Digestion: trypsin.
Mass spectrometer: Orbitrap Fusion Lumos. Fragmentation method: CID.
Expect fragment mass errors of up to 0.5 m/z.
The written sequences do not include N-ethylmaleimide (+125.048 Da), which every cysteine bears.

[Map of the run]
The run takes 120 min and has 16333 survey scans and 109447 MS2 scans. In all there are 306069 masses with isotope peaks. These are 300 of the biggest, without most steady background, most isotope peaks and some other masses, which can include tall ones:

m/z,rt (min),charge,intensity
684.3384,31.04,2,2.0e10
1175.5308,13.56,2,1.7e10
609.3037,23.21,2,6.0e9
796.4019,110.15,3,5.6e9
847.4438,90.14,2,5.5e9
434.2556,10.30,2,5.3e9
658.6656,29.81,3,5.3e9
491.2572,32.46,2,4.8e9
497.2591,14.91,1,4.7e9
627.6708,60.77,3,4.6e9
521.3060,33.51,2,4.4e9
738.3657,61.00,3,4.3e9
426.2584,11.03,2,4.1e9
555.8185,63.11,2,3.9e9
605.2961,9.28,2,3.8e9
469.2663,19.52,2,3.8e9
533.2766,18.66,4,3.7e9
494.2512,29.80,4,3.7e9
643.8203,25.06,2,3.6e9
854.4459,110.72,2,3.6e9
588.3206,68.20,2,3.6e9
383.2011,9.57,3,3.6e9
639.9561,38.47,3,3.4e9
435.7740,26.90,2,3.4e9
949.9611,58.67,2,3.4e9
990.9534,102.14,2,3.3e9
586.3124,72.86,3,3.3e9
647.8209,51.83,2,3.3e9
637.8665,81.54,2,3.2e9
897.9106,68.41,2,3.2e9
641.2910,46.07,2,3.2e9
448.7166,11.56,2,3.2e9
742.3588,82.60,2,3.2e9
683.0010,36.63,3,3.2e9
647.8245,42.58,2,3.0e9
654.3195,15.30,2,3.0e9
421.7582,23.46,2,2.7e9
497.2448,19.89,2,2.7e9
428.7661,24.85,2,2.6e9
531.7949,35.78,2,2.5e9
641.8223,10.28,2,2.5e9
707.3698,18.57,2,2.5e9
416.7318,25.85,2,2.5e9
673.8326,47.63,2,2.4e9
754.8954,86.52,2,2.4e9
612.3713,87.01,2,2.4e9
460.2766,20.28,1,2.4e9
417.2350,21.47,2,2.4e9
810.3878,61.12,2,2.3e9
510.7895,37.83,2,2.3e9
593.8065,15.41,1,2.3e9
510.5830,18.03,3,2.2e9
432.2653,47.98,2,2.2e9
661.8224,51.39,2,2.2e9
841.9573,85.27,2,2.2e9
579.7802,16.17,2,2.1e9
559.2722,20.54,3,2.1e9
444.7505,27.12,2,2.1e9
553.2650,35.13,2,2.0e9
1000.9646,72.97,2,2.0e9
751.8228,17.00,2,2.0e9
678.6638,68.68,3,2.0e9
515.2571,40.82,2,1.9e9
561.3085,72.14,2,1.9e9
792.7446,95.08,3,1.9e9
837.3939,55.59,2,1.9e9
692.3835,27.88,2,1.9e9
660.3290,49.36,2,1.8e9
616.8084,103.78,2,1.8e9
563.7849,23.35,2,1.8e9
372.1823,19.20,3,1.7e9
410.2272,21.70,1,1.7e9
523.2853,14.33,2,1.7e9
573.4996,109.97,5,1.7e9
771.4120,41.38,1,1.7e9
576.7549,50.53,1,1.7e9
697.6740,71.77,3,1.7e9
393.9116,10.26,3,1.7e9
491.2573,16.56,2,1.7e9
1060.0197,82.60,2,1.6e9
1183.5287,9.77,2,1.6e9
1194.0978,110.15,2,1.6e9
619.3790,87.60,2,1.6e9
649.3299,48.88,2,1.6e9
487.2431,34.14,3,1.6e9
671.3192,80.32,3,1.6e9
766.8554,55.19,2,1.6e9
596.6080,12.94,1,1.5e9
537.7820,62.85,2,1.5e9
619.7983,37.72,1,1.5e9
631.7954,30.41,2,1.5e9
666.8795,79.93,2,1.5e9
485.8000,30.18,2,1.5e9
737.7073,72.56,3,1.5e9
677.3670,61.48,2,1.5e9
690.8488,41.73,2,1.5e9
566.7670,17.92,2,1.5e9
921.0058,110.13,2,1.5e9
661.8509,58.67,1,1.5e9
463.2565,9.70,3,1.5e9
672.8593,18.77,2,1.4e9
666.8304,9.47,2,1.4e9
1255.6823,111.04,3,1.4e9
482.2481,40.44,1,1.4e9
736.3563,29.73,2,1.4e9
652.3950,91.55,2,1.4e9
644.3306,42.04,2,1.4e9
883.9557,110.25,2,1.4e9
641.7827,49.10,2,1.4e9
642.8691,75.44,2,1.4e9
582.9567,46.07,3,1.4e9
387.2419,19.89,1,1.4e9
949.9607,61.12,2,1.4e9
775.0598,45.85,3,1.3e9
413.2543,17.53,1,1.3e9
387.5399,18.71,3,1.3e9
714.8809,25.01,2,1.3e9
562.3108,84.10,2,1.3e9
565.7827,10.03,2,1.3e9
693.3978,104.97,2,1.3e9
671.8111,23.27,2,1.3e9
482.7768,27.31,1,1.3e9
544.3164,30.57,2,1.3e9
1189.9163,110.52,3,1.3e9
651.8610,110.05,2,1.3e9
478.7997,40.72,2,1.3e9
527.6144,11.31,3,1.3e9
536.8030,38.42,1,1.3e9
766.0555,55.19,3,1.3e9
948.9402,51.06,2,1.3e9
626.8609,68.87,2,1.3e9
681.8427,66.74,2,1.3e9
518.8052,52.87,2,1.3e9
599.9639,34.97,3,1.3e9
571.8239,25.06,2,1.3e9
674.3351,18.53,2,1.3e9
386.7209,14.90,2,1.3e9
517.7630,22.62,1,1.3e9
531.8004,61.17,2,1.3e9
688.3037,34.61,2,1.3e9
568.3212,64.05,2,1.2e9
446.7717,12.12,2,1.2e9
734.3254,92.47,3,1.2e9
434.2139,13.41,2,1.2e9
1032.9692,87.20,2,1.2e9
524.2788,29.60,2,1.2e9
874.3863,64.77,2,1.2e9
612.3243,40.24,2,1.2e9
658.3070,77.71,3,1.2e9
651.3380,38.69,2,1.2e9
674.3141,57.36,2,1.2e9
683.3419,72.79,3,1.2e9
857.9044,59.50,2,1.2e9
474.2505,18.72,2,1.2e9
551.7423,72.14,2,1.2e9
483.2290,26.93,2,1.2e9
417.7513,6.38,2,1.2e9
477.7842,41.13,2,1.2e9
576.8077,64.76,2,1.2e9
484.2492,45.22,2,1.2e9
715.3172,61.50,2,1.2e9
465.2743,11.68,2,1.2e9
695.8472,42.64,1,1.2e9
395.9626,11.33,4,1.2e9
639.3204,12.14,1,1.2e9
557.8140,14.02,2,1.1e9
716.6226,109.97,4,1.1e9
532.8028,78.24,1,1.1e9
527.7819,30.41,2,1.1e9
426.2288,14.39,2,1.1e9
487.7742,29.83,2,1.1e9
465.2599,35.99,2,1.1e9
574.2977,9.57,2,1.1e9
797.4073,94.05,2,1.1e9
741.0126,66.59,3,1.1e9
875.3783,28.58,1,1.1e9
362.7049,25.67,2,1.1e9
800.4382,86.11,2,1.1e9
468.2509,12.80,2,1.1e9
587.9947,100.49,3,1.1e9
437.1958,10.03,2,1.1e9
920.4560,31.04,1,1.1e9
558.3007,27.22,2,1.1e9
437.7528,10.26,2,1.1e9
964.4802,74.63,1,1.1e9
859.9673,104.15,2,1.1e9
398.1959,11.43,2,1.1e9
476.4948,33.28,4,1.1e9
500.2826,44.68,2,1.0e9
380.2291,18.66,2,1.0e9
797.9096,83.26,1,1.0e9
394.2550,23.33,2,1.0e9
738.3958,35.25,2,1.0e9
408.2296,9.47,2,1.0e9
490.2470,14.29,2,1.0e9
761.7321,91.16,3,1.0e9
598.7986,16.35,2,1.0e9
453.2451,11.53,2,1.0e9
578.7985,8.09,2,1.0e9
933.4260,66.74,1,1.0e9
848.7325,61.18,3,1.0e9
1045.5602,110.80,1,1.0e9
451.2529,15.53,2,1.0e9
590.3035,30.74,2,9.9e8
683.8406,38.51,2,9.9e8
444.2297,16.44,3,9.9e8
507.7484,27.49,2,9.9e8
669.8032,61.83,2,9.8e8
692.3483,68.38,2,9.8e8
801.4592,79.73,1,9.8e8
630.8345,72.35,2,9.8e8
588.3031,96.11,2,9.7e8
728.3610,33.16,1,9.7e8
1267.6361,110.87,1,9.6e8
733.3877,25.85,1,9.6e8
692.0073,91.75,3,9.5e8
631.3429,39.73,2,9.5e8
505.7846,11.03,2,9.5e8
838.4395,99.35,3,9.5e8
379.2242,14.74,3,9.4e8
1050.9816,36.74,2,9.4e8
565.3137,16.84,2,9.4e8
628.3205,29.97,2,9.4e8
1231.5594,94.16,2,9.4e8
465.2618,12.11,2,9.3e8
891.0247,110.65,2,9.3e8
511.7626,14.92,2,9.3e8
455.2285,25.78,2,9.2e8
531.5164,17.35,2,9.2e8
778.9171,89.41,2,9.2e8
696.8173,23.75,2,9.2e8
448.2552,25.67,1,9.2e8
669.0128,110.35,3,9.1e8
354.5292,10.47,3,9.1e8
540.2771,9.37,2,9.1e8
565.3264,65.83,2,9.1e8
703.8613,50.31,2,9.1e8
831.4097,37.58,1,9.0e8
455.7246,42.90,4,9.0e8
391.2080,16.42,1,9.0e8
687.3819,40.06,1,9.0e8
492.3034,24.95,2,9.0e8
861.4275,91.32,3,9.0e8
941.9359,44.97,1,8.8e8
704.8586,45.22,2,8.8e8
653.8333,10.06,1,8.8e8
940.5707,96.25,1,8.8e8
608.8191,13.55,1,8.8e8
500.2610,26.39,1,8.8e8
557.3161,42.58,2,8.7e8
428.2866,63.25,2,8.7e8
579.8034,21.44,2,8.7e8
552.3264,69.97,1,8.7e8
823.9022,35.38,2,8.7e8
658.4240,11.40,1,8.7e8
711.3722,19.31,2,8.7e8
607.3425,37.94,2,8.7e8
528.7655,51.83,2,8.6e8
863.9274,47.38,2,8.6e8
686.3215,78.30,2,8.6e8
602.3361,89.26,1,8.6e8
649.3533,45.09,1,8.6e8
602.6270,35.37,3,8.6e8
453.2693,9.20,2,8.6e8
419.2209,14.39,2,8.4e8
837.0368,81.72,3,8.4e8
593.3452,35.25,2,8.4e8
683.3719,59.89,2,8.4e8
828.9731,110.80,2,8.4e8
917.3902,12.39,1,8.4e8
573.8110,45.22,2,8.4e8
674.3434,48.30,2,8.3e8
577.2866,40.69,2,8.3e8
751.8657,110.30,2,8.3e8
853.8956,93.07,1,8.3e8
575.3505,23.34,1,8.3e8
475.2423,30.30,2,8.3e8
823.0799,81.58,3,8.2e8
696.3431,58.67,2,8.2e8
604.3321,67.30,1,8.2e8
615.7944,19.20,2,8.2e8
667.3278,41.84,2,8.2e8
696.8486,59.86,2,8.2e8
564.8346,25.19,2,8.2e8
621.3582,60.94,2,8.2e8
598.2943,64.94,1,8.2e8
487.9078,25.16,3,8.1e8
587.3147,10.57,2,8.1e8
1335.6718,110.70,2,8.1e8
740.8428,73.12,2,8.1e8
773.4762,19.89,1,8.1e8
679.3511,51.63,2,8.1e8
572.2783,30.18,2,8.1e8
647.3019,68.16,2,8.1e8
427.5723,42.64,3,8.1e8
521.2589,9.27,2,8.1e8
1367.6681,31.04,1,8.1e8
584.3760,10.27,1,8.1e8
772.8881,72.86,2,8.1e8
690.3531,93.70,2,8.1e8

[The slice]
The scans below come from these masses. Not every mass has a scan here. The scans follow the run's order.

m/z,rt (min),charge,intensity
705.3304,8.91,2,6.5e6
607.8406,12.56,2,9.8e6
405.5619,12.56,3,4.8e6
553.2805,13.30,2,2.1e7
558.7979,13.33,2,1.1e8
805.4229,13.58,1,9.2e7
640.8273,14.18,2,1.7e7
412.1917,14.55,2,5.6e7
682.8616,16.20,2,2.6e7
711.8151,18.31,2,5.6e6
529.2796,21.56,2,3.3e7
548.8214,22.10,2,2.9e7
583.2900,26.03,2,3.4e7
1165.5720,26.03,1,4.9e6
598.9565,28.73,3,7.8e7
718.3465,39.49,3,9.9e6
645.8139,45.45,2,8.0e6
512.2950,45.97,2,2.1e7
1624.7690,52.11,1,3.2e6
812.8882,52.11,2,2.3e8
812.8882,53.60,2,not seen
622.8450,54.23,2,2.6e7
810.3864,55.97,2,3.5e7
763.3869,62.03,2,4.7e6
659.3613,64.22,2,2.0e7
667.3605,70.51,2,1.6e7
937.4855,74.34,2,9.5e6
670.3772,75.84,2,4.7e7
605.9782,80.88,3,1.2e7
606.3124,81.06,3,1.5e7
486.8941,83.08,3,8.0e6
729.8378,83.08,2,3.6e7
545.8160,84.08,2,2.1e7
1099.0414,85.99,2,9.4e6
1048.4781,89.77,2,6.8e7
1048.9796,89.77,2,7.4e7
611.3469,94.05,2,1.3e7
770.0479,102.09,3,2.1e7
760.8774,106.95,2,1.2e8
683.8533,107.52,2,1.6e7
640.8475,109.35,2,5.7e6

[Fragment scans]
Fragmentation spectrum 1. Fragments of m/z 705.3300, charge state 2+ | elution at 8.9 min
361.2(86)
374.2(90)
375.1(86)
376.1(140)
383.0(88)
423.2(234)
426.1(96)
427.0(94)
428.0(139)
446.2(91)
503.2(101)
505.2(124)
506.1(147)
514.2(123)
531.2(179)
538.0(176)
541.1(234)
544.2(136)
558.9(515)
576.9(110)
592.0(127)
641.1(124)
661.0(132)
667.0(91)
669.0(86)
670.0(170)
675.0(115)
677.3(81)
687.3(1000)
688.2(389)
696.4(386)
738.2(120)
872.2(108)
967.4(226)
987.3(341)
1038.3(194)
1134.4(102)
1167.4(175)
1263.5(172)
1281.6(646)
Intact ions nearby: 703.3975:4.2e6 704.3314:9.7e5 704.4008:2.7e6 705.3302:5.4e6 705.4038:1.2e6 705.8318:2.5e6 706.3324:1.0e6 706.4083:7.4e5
Candidates, best first:
1. KNEATQAEDFEK - near certain, 99%
Annotated peaks:
- y3, 423.2
- b4-NH3, 426.1
- b5, 544.2
- p-H2O++, 696.4
- y6, 738.2
- b8, 872.2
- y8, 967.4
- b9, 987.3
- y9, 1038.3
- b10, 1134.4
- y10, 1167.4
- b11, 1263.5
- y11, 1281.6

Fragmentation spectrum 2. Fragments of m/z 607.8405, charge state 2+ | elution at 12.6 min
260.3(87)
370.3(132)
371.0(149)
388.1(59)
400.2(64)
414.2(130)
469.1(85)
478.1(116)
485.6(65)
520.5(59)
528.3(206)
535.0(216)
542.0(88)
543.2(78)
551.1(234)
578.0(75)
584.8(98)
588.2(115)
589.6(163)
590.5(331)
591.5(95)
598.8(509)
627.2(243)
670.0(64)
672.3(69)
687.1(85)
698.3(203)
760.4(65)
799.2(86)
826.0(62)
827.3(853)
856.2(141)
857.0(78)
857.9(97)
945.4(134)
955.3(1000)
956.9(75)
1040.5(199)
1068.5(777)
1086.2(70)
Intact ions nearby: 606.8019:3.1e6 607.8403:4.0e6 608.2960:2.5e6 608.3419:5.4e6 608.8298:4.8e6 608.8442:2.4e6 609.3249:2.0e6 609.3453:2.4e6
Candidates, best first:
1. LREEVAEQIK - near certain, 99%
Annotated peaks:
- y2, 260.3
- y3-H2O, 370.3
- a3 or y3-NH3, 371.0
- y3, 388.1
- b7++, 414.2
- b4, 528.3
- b9++, 535.0
- y9++, 551.1
- y5, 588.2
- p-H2O++, 598.8
- b5, 627.2
- y6, 687.1
- b6, 698.3
- b7, 827.3
- y8, 945.4
- b8, 955.3
- a9, 1040.5
- b9, 1068.5

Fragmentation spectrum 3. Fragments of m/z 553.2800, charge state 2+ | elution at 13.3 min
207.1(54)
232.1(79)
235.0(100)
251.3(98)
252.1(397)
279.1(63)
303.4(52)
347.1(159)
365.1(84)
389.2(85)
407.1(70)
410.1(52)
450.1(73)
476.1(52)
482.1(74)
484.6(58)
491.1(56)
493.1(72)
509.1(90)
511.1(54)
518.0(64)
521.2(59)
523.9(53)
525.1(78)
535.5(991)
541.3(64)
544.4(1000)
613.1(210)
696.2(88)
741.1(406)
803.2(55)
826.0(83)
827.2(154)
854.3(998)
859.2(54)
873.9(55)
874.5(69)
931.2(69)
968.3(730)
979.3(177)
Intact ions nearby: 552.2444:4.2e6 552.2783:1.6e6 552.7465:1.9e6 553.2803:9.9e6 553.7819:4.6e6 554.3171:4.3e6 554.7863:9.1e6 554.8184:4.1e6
Candidates, best first:
1. HNLQYFGAR - near certain, 99%
Annotated peaks:
- b2-NH3, 235.0
- b2, 252.1
- b3-H2O, 347.1
- b3, 365.1
- y4, 450.1
- b4-NH3, 476.1
- y8++, 484.6
- b4, 493.1
- p-H2O++, 544.4
- y5, 613.1
- y6, 741.1
- b6, 803.2
- y7, 854.3
- b8, 931.2
- y8, 968.3

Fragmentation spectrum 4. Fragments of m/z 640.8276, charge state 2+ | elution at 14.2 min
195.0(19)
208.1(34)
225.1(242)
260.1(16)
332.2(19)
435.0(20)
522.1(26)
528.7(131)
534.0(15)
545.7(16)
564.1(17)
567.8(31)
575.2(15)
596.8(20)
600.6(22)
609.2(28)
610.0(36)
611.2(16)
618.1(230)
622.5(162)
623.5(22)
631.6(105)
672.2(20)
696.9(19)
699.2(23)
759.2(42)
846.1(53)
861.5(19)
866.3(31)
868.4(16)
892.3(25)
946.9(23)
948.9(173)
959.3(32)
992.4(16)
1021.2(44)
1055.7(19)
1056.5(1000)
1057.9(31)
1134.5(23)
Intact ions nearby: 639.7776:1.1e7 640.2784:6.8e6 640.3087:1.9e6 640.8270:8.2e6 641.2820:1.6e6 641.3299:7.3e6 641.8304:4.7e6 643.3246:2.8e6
Candidates, best first:
1. SHPLSSPADEIK - near certain, 99%
Annotated peaks:
- b2, 225.1
- y2, 260.1
- b5, 522.1
- y10++, 528.7
- b11++, 567.8
- y5, 575.2
- b6, 609.2
- p-H2O++, 631.6
- y6, 672.2
- y8, 846.1
- b9, 892.3
- y9, 959.3
- b10, 1021.2
- y10, 1056.5
- b11, 1134.5

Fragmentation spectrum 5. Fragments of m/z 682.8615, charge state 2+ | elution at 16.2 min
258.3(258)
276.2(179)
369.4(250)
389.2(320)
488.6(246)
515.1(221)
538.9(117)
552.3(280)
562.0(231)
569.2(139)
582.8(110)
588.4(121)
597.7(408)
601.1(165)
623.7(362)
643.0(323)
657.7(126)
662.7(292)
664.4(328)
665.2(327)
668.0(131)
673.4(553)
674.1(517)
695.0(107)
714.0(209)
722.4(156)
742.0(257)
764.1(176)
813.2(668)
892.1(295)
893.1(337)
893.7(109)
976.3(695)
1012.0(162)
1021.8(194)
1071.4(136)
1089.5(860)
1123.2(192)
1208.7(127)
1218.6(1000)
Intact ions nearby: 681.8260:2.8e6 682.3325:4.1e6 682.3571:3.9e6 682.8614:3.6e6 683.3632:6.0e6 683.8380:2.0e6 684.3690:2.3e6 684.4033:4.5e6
Candidates, best first:
1. RSAAEQVAYLEK - near certain, 99%
Annotated peaks:
- y2, 276.2
- y3, 389.2
- b9++, 488.6
- b5, 515.1
- y4, 552.3
- b6, 643.0
- p-H2O++, 673.4
- y6, 722.4
- b7, 742.0
- b8, 813.2
- b9, 976.3
- b10-H2O, 1071.4
- b10, 1089.5
- y11, 1208.7
- b11, 1218.6

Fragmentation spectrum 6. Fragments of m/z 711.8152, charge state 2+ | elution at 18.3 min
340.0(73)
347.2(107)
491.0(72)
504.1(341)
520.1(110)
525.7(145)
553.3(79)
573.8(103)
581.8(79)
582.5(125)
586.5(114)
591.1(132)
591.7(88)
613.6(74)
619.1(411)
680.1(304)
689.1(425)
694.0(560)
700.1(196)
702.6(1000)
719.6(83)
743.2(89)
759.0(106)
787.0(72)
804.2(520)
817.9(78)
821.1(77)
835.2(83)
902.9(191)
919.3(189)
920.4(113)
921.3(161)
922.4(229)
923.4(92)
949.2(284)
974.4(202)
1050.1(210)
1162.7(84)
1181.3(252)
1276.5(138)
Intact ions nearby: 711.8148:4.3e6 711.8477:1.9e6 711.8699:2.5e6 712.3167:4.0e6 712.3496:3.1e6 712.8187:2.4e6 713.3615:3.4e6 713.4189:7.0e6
Candidates, best first:
1. QIMTNESDPEMK - near certain, 99%
Annotated peaks:
- y4, 504.1
- y9++, 525.7
- y10++, 591.1
- y5, 619.1
- y6-NH3 or a6, 689.1
- b6-NH3, 700.1
- p-H2O++, 702.6
- b7-NH3, 787.0
- b7, 804.2
- y7, 835.2
- b8, 919.3
- b8 isotope, 920.4
- y8, 949.2
- y10, 1181.3
- b11 or y11-H2O, 1276.5

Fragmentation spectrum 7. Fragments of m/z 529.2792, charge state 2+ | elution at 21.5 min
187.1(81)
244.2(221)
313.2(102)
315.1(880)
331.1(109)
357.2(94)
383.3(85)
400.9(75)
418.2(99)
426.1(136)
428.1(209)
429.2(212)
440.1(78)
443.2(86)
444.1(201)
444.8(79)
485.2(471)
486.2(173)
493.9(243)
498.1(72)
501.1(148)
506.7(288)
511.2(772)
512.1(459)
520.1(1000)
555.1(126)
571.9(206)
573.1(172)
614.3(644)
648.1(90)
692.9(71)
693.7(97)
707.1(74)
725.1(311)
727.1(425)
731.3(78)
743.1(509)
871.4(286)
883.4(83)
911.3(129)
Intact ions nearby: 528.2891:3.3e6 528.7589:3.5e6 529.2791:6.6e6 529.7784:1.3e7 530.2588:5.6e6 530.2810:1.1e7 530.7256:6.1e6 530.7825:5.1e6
Candidates, best first:
1. ADGSLEGLPAK - near certain, 99%
Annotated peaks:
- b2, 187.1
- b4-H2O, 313.2
- y3, 315.1
- b4, 331.1
- b5-H2O, 426.1
- y4, 428.1
- b5, 444.1
- y5, 485.2
- y5 isotope, 486.2
- y10++, 493.9
- p-H2O++, 520.1
- b6-H2O, 555.1
- y6, 614.3
- y7, 727.1
- b8, 743.1
- y9, 871.4
- a10, 883.4
- b10, 911.3

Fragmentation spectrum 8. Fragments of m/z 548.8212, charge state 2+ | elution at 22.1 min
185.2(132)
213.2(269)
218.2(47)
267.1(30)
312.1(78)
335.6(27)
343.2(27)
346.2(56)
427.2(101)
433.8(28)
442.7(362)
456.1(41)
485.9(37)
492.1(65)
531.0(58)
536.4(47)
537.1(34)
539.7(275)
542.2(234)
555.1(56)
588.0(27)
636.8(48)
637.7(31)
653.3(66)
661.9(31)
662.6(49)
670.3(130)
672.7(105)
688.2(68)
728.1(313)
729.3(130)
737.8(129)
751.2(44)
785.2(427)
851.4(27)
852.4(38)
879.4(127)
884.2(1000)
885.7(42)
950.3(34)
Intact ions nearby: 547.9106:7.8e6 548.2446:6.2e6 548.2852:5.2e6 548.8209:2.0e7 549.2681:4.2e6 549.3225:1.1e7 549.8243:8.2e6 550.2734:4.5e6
Candidates, best first:
1. LVVDQPVQAK - near certain, 99%
Annotated peaks:
- a2, 185.2
- b2, 213.2
- y2, 218.2
- b3, 312.1
- y6++, 335.6
- y3, 346.2
- b4, 427.2
- y8++, 442.7
- b5-H2O, 537.1
- p-H2O++, 539.7
- y5, 542.2
- b5, 555.1
- y6-NH3, 653.3
- y6, 670.3
- b7, 751.2
- y7, 785.2
- a8, 851.4
- b8, 879.4
- y8, 884.2
- b9, 950.3

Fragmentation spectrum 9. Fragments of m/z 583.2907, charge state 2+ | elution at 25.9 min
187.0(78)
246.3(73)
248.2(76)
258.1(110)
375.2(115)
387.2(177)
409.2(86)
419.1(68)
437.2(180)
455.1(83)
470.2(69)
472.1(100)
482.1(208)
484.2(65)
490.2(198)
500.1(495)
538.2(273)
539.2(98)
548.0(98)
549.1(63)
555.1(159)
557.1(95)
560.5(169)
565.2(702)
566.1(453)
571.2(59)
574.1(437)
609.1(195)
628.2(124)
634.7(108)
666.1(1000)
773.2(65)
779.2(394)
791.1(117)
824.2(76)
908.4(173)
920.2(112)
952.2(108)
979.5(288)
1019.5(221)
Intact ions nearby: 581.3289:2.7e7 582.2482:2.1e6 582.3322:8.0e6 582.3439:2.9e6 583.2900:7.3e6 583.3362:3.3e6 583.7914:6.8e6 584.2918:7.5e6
Candidates, best first:
1. GEAELGAYEVK - near certain, 99%
Annotated peaks:
- b2, 187.0
- y2, 246.3
- b3, 258.1
- y3, 375.2
- b4, 387.2
- a5, 472.1
- b5-H2O, 482.1
- y9++, 490.2
- b5, 500.1
- y4, 538.2
- y4 isotope, 539.2
- y10++, 555.1
- b6, 557.1
- p-H2O++, 574.1
- y5, 609.1
- b7, 628.2
- y6, 666.1
- b8-H2O, 773.2
- y7, 779.2
- b8, 791.1
- y8, 908.4
- b9, 920.2
- y9, 979.5
- b10, 1019.5

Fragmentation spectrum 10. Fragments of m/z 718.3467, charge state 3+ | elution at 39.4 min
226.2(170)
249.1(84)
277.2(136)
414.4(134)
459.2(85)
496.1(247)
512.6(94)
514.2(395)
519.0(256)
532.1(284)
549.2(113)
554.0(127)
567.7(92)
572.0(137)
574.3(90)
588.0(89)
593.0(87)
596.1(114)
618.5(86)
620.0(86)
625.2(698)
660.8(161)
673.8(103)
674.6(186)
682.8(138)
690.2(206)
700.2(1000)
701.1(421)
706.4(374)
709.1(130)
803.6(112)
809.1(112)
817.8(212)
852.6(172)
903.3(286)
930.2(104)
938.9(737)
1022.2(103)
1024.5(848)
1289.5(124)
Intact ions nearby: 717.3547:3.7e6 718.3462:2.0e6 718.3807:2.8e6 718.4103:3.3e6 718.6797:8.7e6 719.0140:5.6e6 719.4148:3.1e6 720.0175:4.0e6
Candidates, best first:
1. LYATGGSSHFLTENGVENTR - very likely, 90%
Annotated peaks:
- a2, 249.1
- b2, 277.2
- y4, 519.0
- b11++, 567.7
- b12++ or y5, 618.5
- b13-H2O++, 673.8
- b13++, 682.8
- y12++, 709.1
- b16-H2O++, 809.1
- b16++, 817.8
- y17++, 903.3
- y18++, 938.9

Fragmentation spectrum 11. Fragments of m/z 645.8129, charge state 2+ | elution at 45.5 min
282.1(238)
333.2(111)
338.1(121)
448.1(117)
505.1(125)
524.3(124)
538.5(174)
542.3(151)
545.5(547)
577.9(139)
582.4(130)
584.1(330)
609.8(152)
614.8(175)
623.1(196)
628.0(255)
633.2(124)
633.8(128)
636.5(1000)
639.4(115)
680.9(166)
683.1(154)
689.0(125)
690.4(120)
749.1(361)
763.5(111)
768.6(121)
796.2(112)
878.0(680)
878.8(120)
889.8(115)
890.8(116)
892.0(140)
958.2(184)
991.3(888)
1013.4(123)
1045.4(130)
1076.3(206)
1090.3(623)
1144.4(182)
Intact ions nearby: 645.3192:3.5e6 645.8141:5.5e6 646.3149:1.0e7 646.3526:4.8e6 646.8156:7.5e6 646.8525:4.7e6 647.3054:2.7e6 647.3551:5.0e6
Candidates, best first:
1. VTVLEDEGDWK - near certain, 99%
Annotated peaks:
- b3-H2O, 282.1
- y2, 333.2
- y3, 448.1
- y4, 505.1
- b5, 542.3
- y9++, 545.5
- p-H2O++, 636.5
- y6, 749.1
- y7, 878.0
- b9, 958.2
- y8, 991.3
- y9, 1090.3
- b10, 1144.4

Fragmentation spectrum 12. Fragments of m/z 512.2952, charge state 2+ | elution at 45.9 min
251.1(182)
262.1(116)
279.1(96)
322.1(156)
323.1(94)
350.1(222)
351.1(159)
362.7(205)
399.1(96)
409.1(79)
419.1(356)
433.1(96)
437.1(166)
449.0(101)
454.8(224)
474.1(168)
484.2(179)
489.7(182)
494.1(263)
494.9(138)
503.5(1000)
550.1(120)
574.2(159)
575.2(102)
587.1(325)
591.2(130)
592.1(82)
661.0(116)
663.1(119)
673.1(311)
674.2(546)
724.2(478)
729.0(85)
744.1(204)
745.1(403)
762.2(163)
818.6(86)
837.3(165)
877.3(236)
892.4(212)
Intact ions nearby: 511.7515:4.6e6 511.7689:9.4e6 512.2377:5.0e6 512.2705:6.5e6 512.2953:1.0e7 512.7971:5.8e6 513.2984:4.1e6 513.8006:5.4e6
Candidates, best first:
1. DALHLLVDK - near certain, 99%
Annotated peaks:
- y6++, 362.7
- a4, 409.1
- y7++, 419.1
- b4, 437.1
- y8++, 454.8
- y4, 474.1
- p-H2O++, 503.5
- b5, 550.1
- y5, 587.1
- b6, 663.1
- y6, 724.2
- b7, 762.2
- y7, 837.3
- b8, 877.3

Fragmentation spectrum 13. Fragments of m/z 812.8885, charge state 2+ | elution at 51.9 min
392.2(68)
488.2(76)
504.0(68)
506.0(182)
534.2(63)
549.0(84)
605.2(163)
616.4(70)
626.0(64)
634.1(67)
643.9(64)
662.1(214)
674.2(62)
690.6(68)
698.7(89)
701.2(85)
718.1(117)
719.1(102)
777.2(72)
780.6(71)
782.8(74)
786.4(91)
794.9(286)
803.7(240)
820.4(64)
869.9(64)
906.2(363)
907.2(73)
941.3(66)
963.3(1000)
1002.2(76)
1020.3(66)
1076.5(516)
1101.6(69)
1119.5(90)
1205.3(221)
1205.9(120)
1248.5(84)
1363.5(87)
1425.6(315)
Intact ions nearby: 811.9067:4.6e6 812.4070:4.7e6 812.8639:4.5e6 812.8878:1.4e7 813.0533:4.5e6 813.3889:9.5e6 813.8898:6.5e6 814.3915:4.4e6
Candidates, best first:
1. AQGYEIGTSLVEDDK - near certain, 99%
Annotated peaks:
- a4, 392.2
- y4-H2O, 488.2
- y4, 506.0
- b5, 549.0
- y5, 605.2
- a6, 634.1
- b6, 662.1
- b7-H2O or y6-NH3, 701.2
- y6, 718.1
- y14++, 777.2
- p-H2O++, 803.7
- b8, 820.4
- y8, 906.2
- y9, 963.3
- b10-H2O, 1002.2
- b10, 1020.3
- y10, 1076.5
- b11-H2O, 1101.6
- b11, 1119.5
- y11, 1205.3
- b12, 1248.5
- b13, 1363.5
- y13, 1425.6

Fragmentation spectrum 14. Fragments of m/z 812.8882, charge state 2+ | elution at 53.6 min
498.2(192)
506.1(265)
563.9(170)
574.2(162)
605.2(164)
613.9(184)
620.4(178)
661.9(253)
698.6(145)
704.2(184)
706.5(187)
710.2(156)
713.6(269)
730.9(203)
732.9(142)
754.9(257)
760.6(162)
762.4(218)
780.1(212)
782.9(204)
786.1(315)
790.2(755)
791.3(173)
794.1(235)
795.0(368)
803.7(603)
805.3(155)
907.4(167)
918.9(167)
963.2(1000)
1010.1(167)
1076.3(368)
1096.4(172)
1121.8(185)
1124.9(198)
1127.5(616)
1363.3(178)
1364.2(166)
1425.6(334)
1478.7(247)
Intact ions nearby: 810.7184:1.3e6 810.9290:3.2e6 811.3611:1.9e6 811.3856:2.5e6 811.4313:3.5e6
Same precursor as scan 13, but 2 min later. Shared peaks include that scan's b13, y4, y5, y9, y10 and y13.
Candidates, best first:
1. AQGYEIGTSLVEDDK - near certain, 99%
Annotated peaks:
- y4, 506.1
- y5, 605.2
- p-H2O++, 803.7
- y7, 805.3
- b9, 907.4
- y9, 963.2
- y10, 1076.3
- b13, 1363.3
- b13 isotope, 1364.2
- y13, 1425.6
- b14, 1478.7

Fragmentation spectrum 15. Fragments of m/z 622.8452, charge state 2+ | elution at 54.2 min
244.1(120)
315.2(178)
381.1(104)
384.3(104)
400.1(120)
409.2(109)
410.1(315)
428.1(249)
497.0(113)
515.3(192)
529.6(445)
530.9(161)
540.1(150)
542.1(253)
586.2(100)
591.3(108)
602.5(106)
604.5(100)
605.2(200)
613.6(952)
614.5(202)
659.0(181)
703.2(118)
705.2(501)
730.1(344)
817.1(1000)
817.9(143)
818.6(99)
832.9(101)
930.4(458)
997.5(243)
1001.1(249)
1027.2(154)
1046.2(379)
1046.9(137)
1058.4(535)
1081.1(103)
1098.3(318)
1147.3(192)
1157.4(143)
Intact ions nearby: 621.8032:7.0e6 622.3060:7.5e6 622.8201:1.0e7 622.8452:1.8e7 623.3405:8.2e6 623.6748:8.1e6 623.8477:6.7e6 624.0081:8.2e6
Candidates, best first:
1. SVGALSADINGLK - near certain, 99%
Annotated peaks:
- b3, 244.1
- b4, 315.2
- a5, 400.1
- y8++, 409.2
- b5-H2O, 410.1
- b5, 428.1
- b6-H2O, 497.0
- b6, 515.3
- y11++, 529.6
- b7, 586.2
- p-H2O++, 613.6
- y6, 659.0
- y7, 730.1
- y8, 817.1
- y8 isotope, 817.9
- y9, 930.4
- y11, 1058.4
- b12, 1098.3
- y12, 1157.4

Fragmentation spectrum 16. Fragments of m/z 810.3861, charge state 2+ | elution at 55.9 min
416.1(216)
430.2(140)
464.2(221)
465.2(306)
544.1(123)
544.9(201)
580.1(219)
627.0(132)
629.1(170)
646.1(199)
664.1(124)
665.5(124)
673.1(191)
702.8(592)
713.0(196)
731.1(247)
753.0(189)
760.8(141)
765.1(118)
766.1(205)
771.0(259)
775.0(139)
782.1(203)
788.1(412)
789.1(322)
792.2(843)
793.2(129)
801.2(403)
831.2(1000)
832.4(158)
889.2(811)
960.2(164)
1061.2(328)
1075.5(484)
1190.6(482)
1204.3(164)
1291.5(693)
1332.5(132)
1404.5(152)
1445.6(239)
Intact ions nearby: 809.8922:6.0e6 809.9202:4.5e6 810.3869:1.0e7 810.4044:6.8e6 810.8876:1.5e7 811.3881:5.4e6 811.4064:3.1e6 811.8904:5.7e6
Candidates, best first:
1. NTLTDWTDEQQIR - near certain, 99%
Annotated peaks:
- y3, 416.1
- b4, 430.2
- y4, 544.1
- b5, 544.9
- y10++, 646.1
- y5, 673.1
- y11++, 702.8
- b6-H2O, 713.0
- b6, 731.1
- y6, 788.1
- p-H2O++, 801.2
- y7, 889.2
- y8, 1075.5
- y9, 1190.6
- b10, 1204.3
- y10, 1291.5
- b11, 1332.5
- y11, 1404.5
- b12, 1445.6

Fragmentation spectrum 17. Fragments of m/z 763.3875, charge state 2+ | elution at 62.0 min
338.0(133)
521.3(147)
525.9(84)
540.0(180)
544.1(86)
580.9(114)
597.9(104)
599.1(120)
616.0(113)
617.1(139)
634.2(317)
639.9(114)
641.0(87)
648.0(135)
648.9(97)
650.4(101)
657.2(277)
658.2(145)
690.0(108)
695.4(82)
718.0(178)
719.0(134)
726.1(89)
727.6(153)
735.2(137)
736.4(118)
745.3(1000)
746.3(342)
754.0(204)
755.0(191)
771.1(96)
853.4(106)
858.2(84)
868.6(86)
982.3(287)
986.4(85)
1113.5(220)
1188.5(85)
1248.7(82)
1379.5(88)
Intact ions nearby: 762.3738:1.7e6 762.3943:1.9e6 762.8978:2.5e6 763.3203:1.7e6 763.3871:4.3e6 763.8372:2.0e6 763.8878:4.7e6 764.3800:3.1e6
Candidates, best first:
1. VLTVMNLSQSDYR - near certain, 99%
Annotated peaks:
- y2, 338.0
- y4, 540.0
- b5, 544.1
- y11++, 657.2
- b6, 658.2
- b8, 858.2
- y8, 982.3
- b9, 986.4
- b11, 1188.5

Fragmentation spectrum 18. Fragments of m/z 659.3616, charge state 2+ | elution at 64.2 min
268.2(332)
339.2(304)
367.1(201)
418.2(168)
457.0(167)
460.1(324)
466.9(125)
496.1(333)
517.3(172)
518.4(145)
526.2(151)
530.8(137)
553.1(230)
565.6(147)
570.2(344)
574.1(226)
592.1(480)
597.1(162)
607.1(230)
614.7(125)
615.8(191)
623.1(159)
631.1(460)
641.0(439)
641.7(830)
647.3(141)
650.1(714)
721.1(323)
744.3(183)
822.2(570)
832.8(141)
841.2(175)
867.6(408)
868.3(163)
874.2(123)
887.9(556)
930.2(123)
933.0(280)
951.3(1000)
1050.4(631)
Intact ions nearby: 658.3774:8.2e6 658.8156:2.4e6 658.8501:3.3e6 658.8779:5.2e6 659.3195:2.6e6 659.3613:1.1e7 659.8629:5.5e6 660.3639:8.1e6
Candidates, best first:
1. PGLVETNFSVVR - near certain, 99%
Annotated peaks:
- b3, 268.2
- b4, 367.1
- y4, 460.1
- b5, 496.1
- b6, 597.1
- y5, 607.1
- p-H2O++, 650.1
- y6, 721.1
- y7, 822.2
- b8-NH3, 841.2
- y8, 951.3
- y9, 1050.4

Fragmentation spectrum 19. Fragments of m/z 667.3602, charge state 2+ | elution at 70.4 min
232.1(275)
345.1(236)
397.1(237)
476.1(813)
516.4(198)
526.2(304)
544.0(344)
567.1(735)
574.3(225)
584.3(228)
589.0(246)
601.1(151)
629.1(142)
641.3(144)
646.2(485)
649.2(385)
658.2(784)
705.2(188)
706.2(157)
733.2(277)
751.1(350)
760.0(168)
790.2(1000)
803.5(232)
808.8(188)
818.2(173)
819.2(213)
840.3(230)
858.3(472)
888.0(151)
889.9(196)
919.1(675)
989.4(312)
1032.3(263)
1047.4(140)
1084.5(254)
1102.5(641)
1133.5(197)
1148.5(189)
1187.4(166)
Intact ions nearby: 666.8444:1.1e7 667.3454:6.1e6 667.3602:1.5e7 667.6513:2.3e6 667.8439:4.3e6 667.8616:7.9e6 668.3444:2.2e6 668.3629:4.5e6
Candidates, best first:
1. SITLEGSGIMIGR - near certain, 99%
Annotated peaks:
- y2, 232.1
- y3, 345.1
- b4-H2O, 397.1
- y4, 476.1
- b5-H2O, 526.2
- b5, 544.0
- y11++, 567.1
- y5, 589.0
- b6, 601.1
- y6-NH3, 629.1
- y6, 646.2
- p-H2O++, 658.2
- y7, 733.2
- y8, 790.2
- b9-H2O, 840.3
- b9, 858.3
- y9, 919.1
- b10, 989.4
- y10, 1032.3
- b11-H2O, 1084.5
- b11, 1102.5
- y11, 1133.5

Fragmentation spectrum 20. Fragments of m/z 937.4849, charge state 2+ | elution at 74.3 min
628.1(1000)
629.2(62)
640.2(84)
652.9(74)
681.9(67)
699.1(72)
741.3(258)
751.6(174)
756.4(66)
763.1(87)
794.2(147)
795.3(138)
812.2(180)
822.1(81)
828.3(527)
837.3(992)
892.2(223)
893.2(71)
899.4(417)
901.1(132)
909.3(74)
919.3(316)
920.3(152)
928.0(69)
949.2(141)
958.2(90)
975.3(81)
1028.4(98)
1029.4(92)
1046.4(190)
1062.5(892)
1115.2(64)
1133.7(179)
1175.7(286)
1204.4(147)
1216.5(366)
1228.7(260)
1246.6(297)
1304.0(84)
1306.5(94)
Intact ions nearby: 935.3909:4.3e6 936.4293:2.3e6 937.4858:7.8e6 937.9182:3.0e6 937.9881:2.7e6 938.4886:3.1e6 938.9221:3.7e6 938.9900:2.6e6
Candidates, best first:
1. LSPENSAIYASLPEGVAR - very likely, 90%
Annotated peaks:
- b6 or y6, 628.1
- b7, 699.1
- y7, 741.3
- b8-H2O, 794.2
- b8, 812.2
- y8, 828.3
- y16++, 837.3
- y9, 899.4
- b9-NH3, 958.2
- b9, 975.3
- b10-H2O, 1028.4
- b10, 1046.4
- y10, 1062.5
- b11, 1133.7
- y11, 1175.7
- y12 or b12, 1246.6

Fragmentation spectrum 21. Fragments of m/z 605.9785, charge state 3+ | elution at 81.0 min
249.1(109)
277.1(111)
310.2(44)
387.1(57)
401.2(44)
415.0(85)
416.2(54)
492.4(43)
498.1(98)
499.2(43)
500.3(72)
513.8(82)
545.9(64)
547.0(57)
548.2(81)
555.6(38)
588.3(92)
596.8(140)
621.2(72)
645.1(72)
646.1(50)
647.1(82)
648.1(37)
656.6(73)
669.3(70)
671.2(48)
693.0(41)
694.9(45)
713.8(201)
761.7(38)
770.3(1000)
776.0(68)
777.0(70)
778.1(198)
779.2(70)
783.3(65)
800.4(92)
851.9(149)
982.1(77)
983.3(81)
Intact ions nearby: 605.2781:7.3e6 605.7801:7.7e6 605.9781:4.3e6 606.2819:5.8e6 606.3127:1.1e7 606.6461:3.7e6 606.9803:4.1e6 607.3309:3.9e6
Candidates, best first:
1. IYLNAMDIVNPPYHR - near certain, 99%
Annotated peaks:
- a2, 249.1
- b2, 277.1
- y8++, 498.1
- y5, 669.3
- y12++, 713.8
- y13++, 770.3
- y6, 783.3
- y14++, 851.9

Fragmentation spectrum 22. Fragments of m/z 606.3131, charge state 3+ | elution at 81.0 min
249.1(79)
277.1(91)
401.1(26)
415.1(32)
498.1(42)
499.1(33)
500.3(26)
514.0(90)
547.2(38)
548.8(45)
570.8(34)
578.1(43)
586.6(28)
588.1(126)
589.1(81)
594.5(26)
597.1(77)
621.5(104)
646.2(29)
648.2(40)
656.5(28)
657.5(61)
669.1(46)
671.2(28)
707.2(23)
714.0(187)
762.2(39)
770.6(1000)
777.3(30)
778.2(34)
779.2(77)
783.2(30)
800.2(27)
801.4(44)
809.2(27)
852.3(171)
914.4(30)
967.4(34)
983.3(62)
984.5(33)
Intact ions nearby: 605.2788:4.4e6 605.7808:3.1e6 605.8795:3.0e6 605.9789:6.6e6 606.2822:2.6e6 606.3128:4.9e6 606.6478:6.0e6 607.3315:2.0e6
Candidates, best first:
1. IYLNAMDIVNPPYHR selected as M+1 - near certain, 99%
Annotated peaks:
- a2, 249.1
- b2, 277.1
- y13+++, 514.0
- y10++, 621.5
- y12++, 714.0
- y13++, 770.6
- y14++, 852.3

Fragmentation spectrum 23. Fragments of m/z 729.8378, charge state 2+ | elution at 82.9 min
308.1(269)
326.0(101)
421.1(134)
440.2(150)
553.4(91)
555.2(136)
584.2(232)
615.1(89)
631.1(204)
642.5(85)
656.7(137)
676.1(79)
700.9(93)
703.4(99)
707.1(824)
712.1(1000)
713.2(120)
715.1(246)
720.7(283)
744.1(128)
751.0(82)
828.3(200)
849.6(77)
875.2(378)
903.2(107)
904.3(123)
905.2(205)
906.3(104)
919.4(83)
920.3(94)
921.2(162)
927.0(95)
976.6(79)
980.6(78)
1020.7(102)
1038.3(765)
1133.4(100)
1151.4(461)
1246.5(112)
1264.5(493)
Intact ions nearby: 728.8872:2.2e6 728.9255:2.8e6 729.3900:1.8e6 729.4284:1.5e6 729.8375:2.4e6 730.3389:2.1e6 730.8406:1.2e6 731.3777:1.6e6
Candidates, best first:
1. GHLLYMLCCR - near certain, 99%
Annotated peaks:
- b3, 308.1
- b4, 421.1
- b5, 584.2
- y3, 631.1
- b6, 715.1
- p-H2O++, 720.7
- y4, 744.1
- b7, 828.3
- y5, 875.2
- y6, 1038.3
- y7-H2O, 1133.4
- y7, 1151.4
- y8, 1264.5

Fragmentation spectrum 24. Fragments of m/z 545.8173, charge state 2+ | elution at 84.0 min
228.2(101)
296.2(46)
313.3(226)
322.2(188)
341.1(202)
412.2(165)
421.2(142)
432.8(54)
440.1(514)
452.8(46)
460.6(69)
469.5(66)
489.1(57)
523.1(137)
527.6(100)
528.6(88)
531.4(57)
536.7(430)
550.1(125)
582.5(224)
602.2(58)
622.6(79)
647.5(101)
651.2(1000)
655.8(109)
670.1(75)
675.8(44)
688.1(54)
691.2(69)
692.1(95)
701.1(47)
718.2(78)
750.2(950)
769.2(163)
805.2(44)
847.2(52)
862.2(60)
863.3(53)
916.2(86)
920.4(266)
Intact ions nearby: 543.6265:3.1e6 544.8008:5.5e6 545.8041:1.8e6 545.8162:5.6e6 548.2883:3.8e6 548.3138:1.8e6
Candidates, best first:
1. GLGLVTEVFR - near certain, 99%
Annotated peaks:
- b3, 228.2
- a4, 313.3
- y2, 322.2
- b4, 341.1
- a5, 412.2
- y3, 421.2
- b5, 440.1
- y8++, 460.6
- b6-H2O, 523.1
- p-H2O++, 536.7
- y4, 550.1
- y5, 651.2
- b7, 670.1
- y6, 750.2
- b8, 769.2
- b9, 916.2
- y8, 920.4

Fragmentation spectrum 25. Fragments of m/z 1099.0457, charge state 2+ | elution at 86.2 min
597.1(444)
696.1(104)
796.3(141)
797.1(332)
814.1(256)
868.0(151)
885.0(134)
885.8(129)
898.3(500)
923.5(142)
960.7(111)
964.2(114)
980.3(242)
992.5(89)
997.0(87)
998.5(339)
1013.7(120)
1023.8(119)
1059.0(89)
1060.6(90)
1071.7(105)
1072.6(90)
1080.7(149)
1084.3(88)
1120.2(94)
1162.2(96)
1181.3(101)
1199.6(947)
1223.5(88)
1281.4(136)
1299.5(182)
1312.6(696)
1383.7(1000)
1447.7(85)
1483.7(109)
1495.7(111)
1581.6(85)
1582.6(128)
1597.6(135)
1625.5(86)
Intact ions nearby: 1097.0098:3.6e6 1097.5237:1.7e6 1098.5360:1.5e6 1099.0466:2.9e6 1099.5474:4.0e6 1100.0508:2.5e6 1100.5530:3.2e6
Candidates, best first: unknown

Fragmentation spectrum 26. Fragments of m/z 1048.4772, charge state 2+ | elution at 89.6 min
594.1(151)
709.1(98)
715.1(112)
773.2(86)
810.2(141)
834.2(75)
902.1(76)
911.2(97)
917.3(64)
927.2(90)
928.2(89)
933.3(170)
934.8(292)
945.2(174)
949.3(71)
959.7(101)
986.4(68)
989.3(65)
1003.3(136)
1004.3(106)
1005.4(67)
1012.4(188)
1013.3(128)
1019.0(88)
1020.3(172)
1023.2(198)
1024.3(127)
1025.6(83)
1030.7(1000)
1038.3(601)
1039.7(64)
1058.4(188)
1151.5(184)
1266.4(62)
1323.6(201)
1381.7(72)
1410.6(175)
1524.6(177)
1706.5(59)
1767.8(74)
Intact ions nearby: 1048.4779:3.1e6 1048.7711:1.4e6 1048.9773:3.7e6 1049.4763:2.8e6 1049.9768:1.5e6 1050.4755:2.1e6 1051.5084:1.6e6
Candidates, best first:
1. NITGWNSGDIPMTDGFGTGR - near certain, 99%
Annotated peaks:
- y6, 594.1
- y7, 709.1
- b7, 773.2
- y8, 810.2
- a9, 917.3
- b9-H2O, 927.2
- y18++, 934.8
- b9, 945.2
- y10-H2O, 1020.3
- y10, 1038.3
- b10, 1058.4
- y11, 1151.5
- y12, 1266.4
- y13, 1323.6
- y14, 1410.6
- y15, 1524.6
- b16, 1706.5
- y17, 1767.8

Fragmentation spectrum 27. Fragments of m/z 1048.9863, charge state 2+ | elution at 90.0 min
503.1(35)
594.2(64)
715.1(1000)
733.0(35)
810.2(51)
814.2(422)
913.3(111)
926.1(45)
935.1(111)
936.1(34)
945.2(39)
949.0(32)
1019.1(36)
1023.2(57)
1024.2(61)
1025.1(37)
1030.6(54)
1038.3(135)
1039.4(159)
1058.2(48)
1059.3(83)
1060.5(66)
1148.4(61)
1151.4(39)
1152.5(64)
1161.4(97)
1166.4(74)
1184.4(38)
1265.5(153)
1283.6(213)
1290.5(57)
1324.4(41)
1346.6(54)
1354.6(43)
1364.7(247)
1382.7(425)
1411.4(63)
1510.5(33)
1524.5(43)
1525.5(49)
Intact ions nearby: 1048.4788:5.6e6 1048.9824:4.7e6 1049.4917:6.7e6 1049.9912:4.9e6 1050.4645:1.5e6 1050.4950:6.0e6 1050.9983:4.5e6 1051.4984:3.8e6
Candidates, best first:
1. NITGWNSGDIPMTDGFGTGR selected as M+1 - toss-up, 40%
Annotated peaks:
- y6, 594.2
- y8, 810.2
- y18++, 935.1
- b9, 945.2
- y10, 1038.3
- p-H2O++, 1039.4
- b10, 1058.2
- y11, 1151.4
- y15, 1524.5
- y15 isotope, 1525.5

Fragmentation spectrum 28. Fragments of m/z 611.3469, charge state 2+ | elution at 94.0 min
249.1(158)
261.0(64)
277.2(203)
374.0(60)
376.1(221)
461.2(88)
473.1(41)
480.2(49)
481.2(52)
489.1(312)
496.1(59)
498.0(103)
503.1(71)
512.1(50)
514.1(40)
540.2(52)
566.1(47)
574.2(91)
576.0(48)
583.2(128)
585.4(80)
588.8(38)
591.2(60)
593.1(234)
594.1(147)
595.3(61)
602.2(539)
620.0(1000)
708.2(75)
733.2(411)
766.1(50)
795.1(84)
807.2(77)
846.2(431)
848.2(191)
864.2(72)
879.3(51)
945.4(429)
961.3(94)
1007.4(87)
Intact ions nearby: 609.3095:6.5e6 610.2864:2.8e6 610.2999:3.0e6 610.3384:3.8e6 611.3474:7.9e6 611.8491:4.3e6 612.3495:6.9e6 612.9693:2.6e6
Candidates, best first:
1. YLVLIPFNDK - near certain, 99%
Annotated peaks:
- a2, 249.1
- b2, 277.2
- b3 or y3, 376.1
- a4, 461.2
- y8++, 473.1
- b4, 489.1
- a5, 574.2
- y5, 620.0
- y6, 733.2
- y7, 846.2
- y8, 945.4

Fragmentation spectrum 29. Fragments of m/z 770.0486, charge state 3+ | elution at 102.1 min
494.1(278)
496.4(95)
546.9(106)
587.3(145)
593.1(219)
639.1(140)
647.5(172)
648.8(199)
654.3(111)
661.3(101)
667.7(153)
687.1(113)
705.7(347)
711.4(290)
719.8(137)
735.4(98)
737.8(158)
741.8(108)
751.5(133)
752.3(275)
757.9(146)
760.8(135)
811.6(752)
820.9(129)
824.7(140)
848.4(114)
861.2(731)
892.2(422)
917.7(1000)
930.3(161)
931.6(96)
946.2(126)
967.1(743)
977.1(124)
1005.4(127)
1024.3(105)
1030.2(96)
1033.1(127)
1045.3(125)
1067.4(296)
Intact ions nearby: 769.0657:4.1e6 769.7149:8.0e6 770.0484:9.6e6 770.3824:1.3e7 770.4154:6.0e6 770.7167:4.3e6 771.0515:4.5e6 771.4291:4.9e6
Candidates, best first:
1. SSSIVLVAESELTGGAMHYAER selected as M+1 - very likely, 90%
Annotated peaks:
- y9++, 496.4
- y10++, 546.9
- b6, 587.3
- y12++, 667.7
- y13++, 711.4
- b16++, 751.5
- y15++, 811.6
- y16++, 861.2
- y17++, 917.7
- y18++ or b19++, 967.1
- y20++ or b21++, 1067.4

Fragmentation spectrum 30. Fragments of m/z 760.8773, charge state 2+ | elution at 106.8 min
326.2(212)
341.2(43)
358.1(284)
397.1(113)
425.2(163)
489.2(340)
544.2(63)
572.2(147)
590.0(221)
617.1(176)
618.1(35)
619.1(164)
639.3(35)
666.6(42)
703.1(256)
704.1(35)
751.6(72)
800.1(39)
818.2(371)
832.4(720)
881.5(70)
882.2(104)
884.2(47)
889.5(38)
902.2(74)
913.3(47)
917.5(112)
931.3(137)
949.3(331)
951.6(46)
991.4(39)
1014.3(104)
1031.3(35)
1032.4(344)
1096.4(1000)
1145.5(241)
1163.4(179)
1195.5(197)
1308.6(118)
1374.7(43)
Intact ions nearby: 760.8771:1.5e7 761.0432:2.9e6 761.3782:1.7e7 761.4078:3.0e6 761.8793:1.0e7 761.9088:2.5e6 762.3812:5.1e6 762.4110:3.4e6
Candidates, best first:
1. PDLVFMDITMPNK - near certain, 99%
Annotated peaks:
- b3, 326.2
- y3-NH3, 341.2
- y3, 358.1
- a4, 397.1
- b4, 425.2
- y4, 489.2
- a5, 544.2
- b5, 572.2
- y5, 590.0
- y6 or b6, 703.1
- y7 or b7, 818.2
- b8-H2O, 913.3
- b8, 931.3
- y8, 949.3
- b9-H2O, 1014.3
- b9, 1032.4
- y9, 1096.4
- b10-H2O, 1145.5
- b10, 1163.4
- y10, 1195.5
- y11, 1308.6
- b12, 1374.7

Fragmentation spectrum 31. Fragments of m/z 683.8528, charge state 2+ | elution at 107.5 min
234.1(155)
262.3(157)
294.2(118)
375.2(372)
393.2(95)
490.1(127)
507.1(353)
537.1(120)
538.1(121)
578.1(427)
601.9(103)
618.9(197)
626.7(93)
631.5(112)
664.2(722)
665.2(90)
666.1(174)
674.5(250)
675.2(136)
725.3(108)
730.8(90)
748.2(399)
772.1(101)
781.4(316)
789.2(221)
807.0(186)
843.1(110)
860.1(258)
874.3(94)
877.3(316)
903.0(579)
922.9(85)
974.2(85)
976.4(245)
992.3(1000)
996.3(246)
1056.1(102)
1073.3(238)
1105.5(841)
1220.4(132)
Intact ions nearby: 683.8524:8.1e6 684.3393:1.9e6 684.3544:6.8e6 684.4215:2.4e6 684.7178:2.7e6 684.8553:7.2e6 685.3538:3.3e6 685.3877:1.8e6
Candidates, best first:
1. NFLDEGLANVFK - near certain, 99%
Annotated peaks:
- a2, 234.1
- y2, 294.2
- b3 or y3-H2O, 375.2
- y3, 393.2
- b4, 490.1
- y4, 507.1
- y5, 578.1
- b5-NH3, 601.9
- b5, 618.9
- y11++, 626.7
- p-H2O++, 674.5
- y7, 748.2
- b7-NH3, 772.1
- b7, 789.2
- y8, 877.3
- b9, 974.2
- y9, 992.3
- b10, 1073.3
- y10, 1105.5
- b11, 1220.4

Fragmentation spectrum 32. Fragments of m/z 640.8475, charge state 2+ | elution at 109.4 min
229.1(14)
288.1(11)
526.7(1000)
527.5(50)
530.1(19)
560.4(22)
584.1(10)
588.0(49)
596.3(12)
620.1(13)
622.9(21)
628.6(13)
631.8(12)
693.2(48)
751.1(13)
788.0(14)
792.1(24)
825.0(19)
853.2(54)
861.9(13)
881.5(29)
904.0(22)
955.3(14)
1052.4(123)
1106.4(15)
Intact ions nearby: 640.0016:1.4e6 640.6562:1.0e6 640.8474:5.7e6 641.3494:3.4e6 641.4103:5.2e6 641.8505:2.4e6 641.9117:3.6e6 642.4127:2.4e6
Candidates, best first:
1. DIPYVYEILR - near certain, 99%
Annotated peaks:
- y2, 288.1
- y8++, 526.7
- b5, 588.0
- y5, 693.2
- y6, 792.1
- y8, 1052.4
- b9, 1106.4

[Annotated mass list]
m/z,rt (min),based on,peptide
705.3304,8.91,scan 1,KNEATQAEDFEK
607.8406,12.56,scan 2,LREEVAEQIK
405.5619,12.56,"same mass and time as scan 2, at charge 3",LREEVAEQIK
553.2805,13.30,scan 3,HNLQYFGAR
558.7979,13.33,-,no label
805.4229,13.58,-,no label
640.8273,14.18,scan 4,SHPLSSPADEIK
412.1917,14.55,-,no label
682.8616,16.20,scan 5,RSAAEQVAYLEK
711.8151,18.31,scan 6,QIMTNESDPEMK
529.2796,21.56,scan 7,ADGSLEGLPAK
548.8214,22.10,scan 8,LVVDQPVQAK
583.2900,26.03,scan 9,GEAELGAYEVK
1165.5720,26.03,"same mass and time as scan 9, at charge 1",GEAELGAYEVK
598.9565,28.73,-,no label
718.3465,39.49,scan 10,LYATGGSSHFLTENGVENTR
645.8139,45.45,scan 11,VTVLEDEGDWK
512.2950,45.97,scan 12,DALHLLVDK
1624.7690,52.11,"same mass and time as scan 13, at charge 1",AQGYEIGTSLVEDDK
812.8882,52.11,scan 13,AQGYEIGTSLVEDDK
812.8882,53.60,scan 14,AQGYEIGTSLVEDDK
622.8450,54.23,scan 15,SVGALSADINGLK
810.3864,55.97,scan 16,NTLTDWTDEQQIR
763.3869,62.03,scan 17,VLTVMNLSQSDYR
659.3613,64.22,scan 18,PGLVETNFSVVR
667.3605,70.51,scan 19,SITLEGSGIMIGR
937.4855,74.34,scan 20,LSPENSAIYASLPEGVAR
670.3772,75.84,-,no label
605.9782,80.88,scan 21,IYLNAMDIVNPPYHR
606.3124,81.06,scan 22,IYLNAMDIVNPPYHR selected as M+1
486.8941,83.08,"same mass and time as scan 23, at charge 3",GHLLYMLCCR
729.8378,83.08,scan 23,GHLLYMLCCR
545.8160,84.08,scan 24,GLGLVTEVFR
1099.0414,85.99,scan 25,no label
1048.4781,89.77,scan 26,NITGWNSGDIPMTDGFGTGR
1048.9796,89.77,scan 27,NITGWNSGDIPMTDGFGTGR selected as M+1 (only a guess)
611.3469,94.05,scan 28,YLVLIPFNDK
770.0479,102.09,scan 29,SSSIVLVAESELTGGAMHYAER selected as M+1
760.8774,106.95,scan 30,PDLVFMDITMPNK
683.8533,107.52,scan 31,NFLDEGLANVFK
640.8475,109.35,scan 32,DIPYVYEILR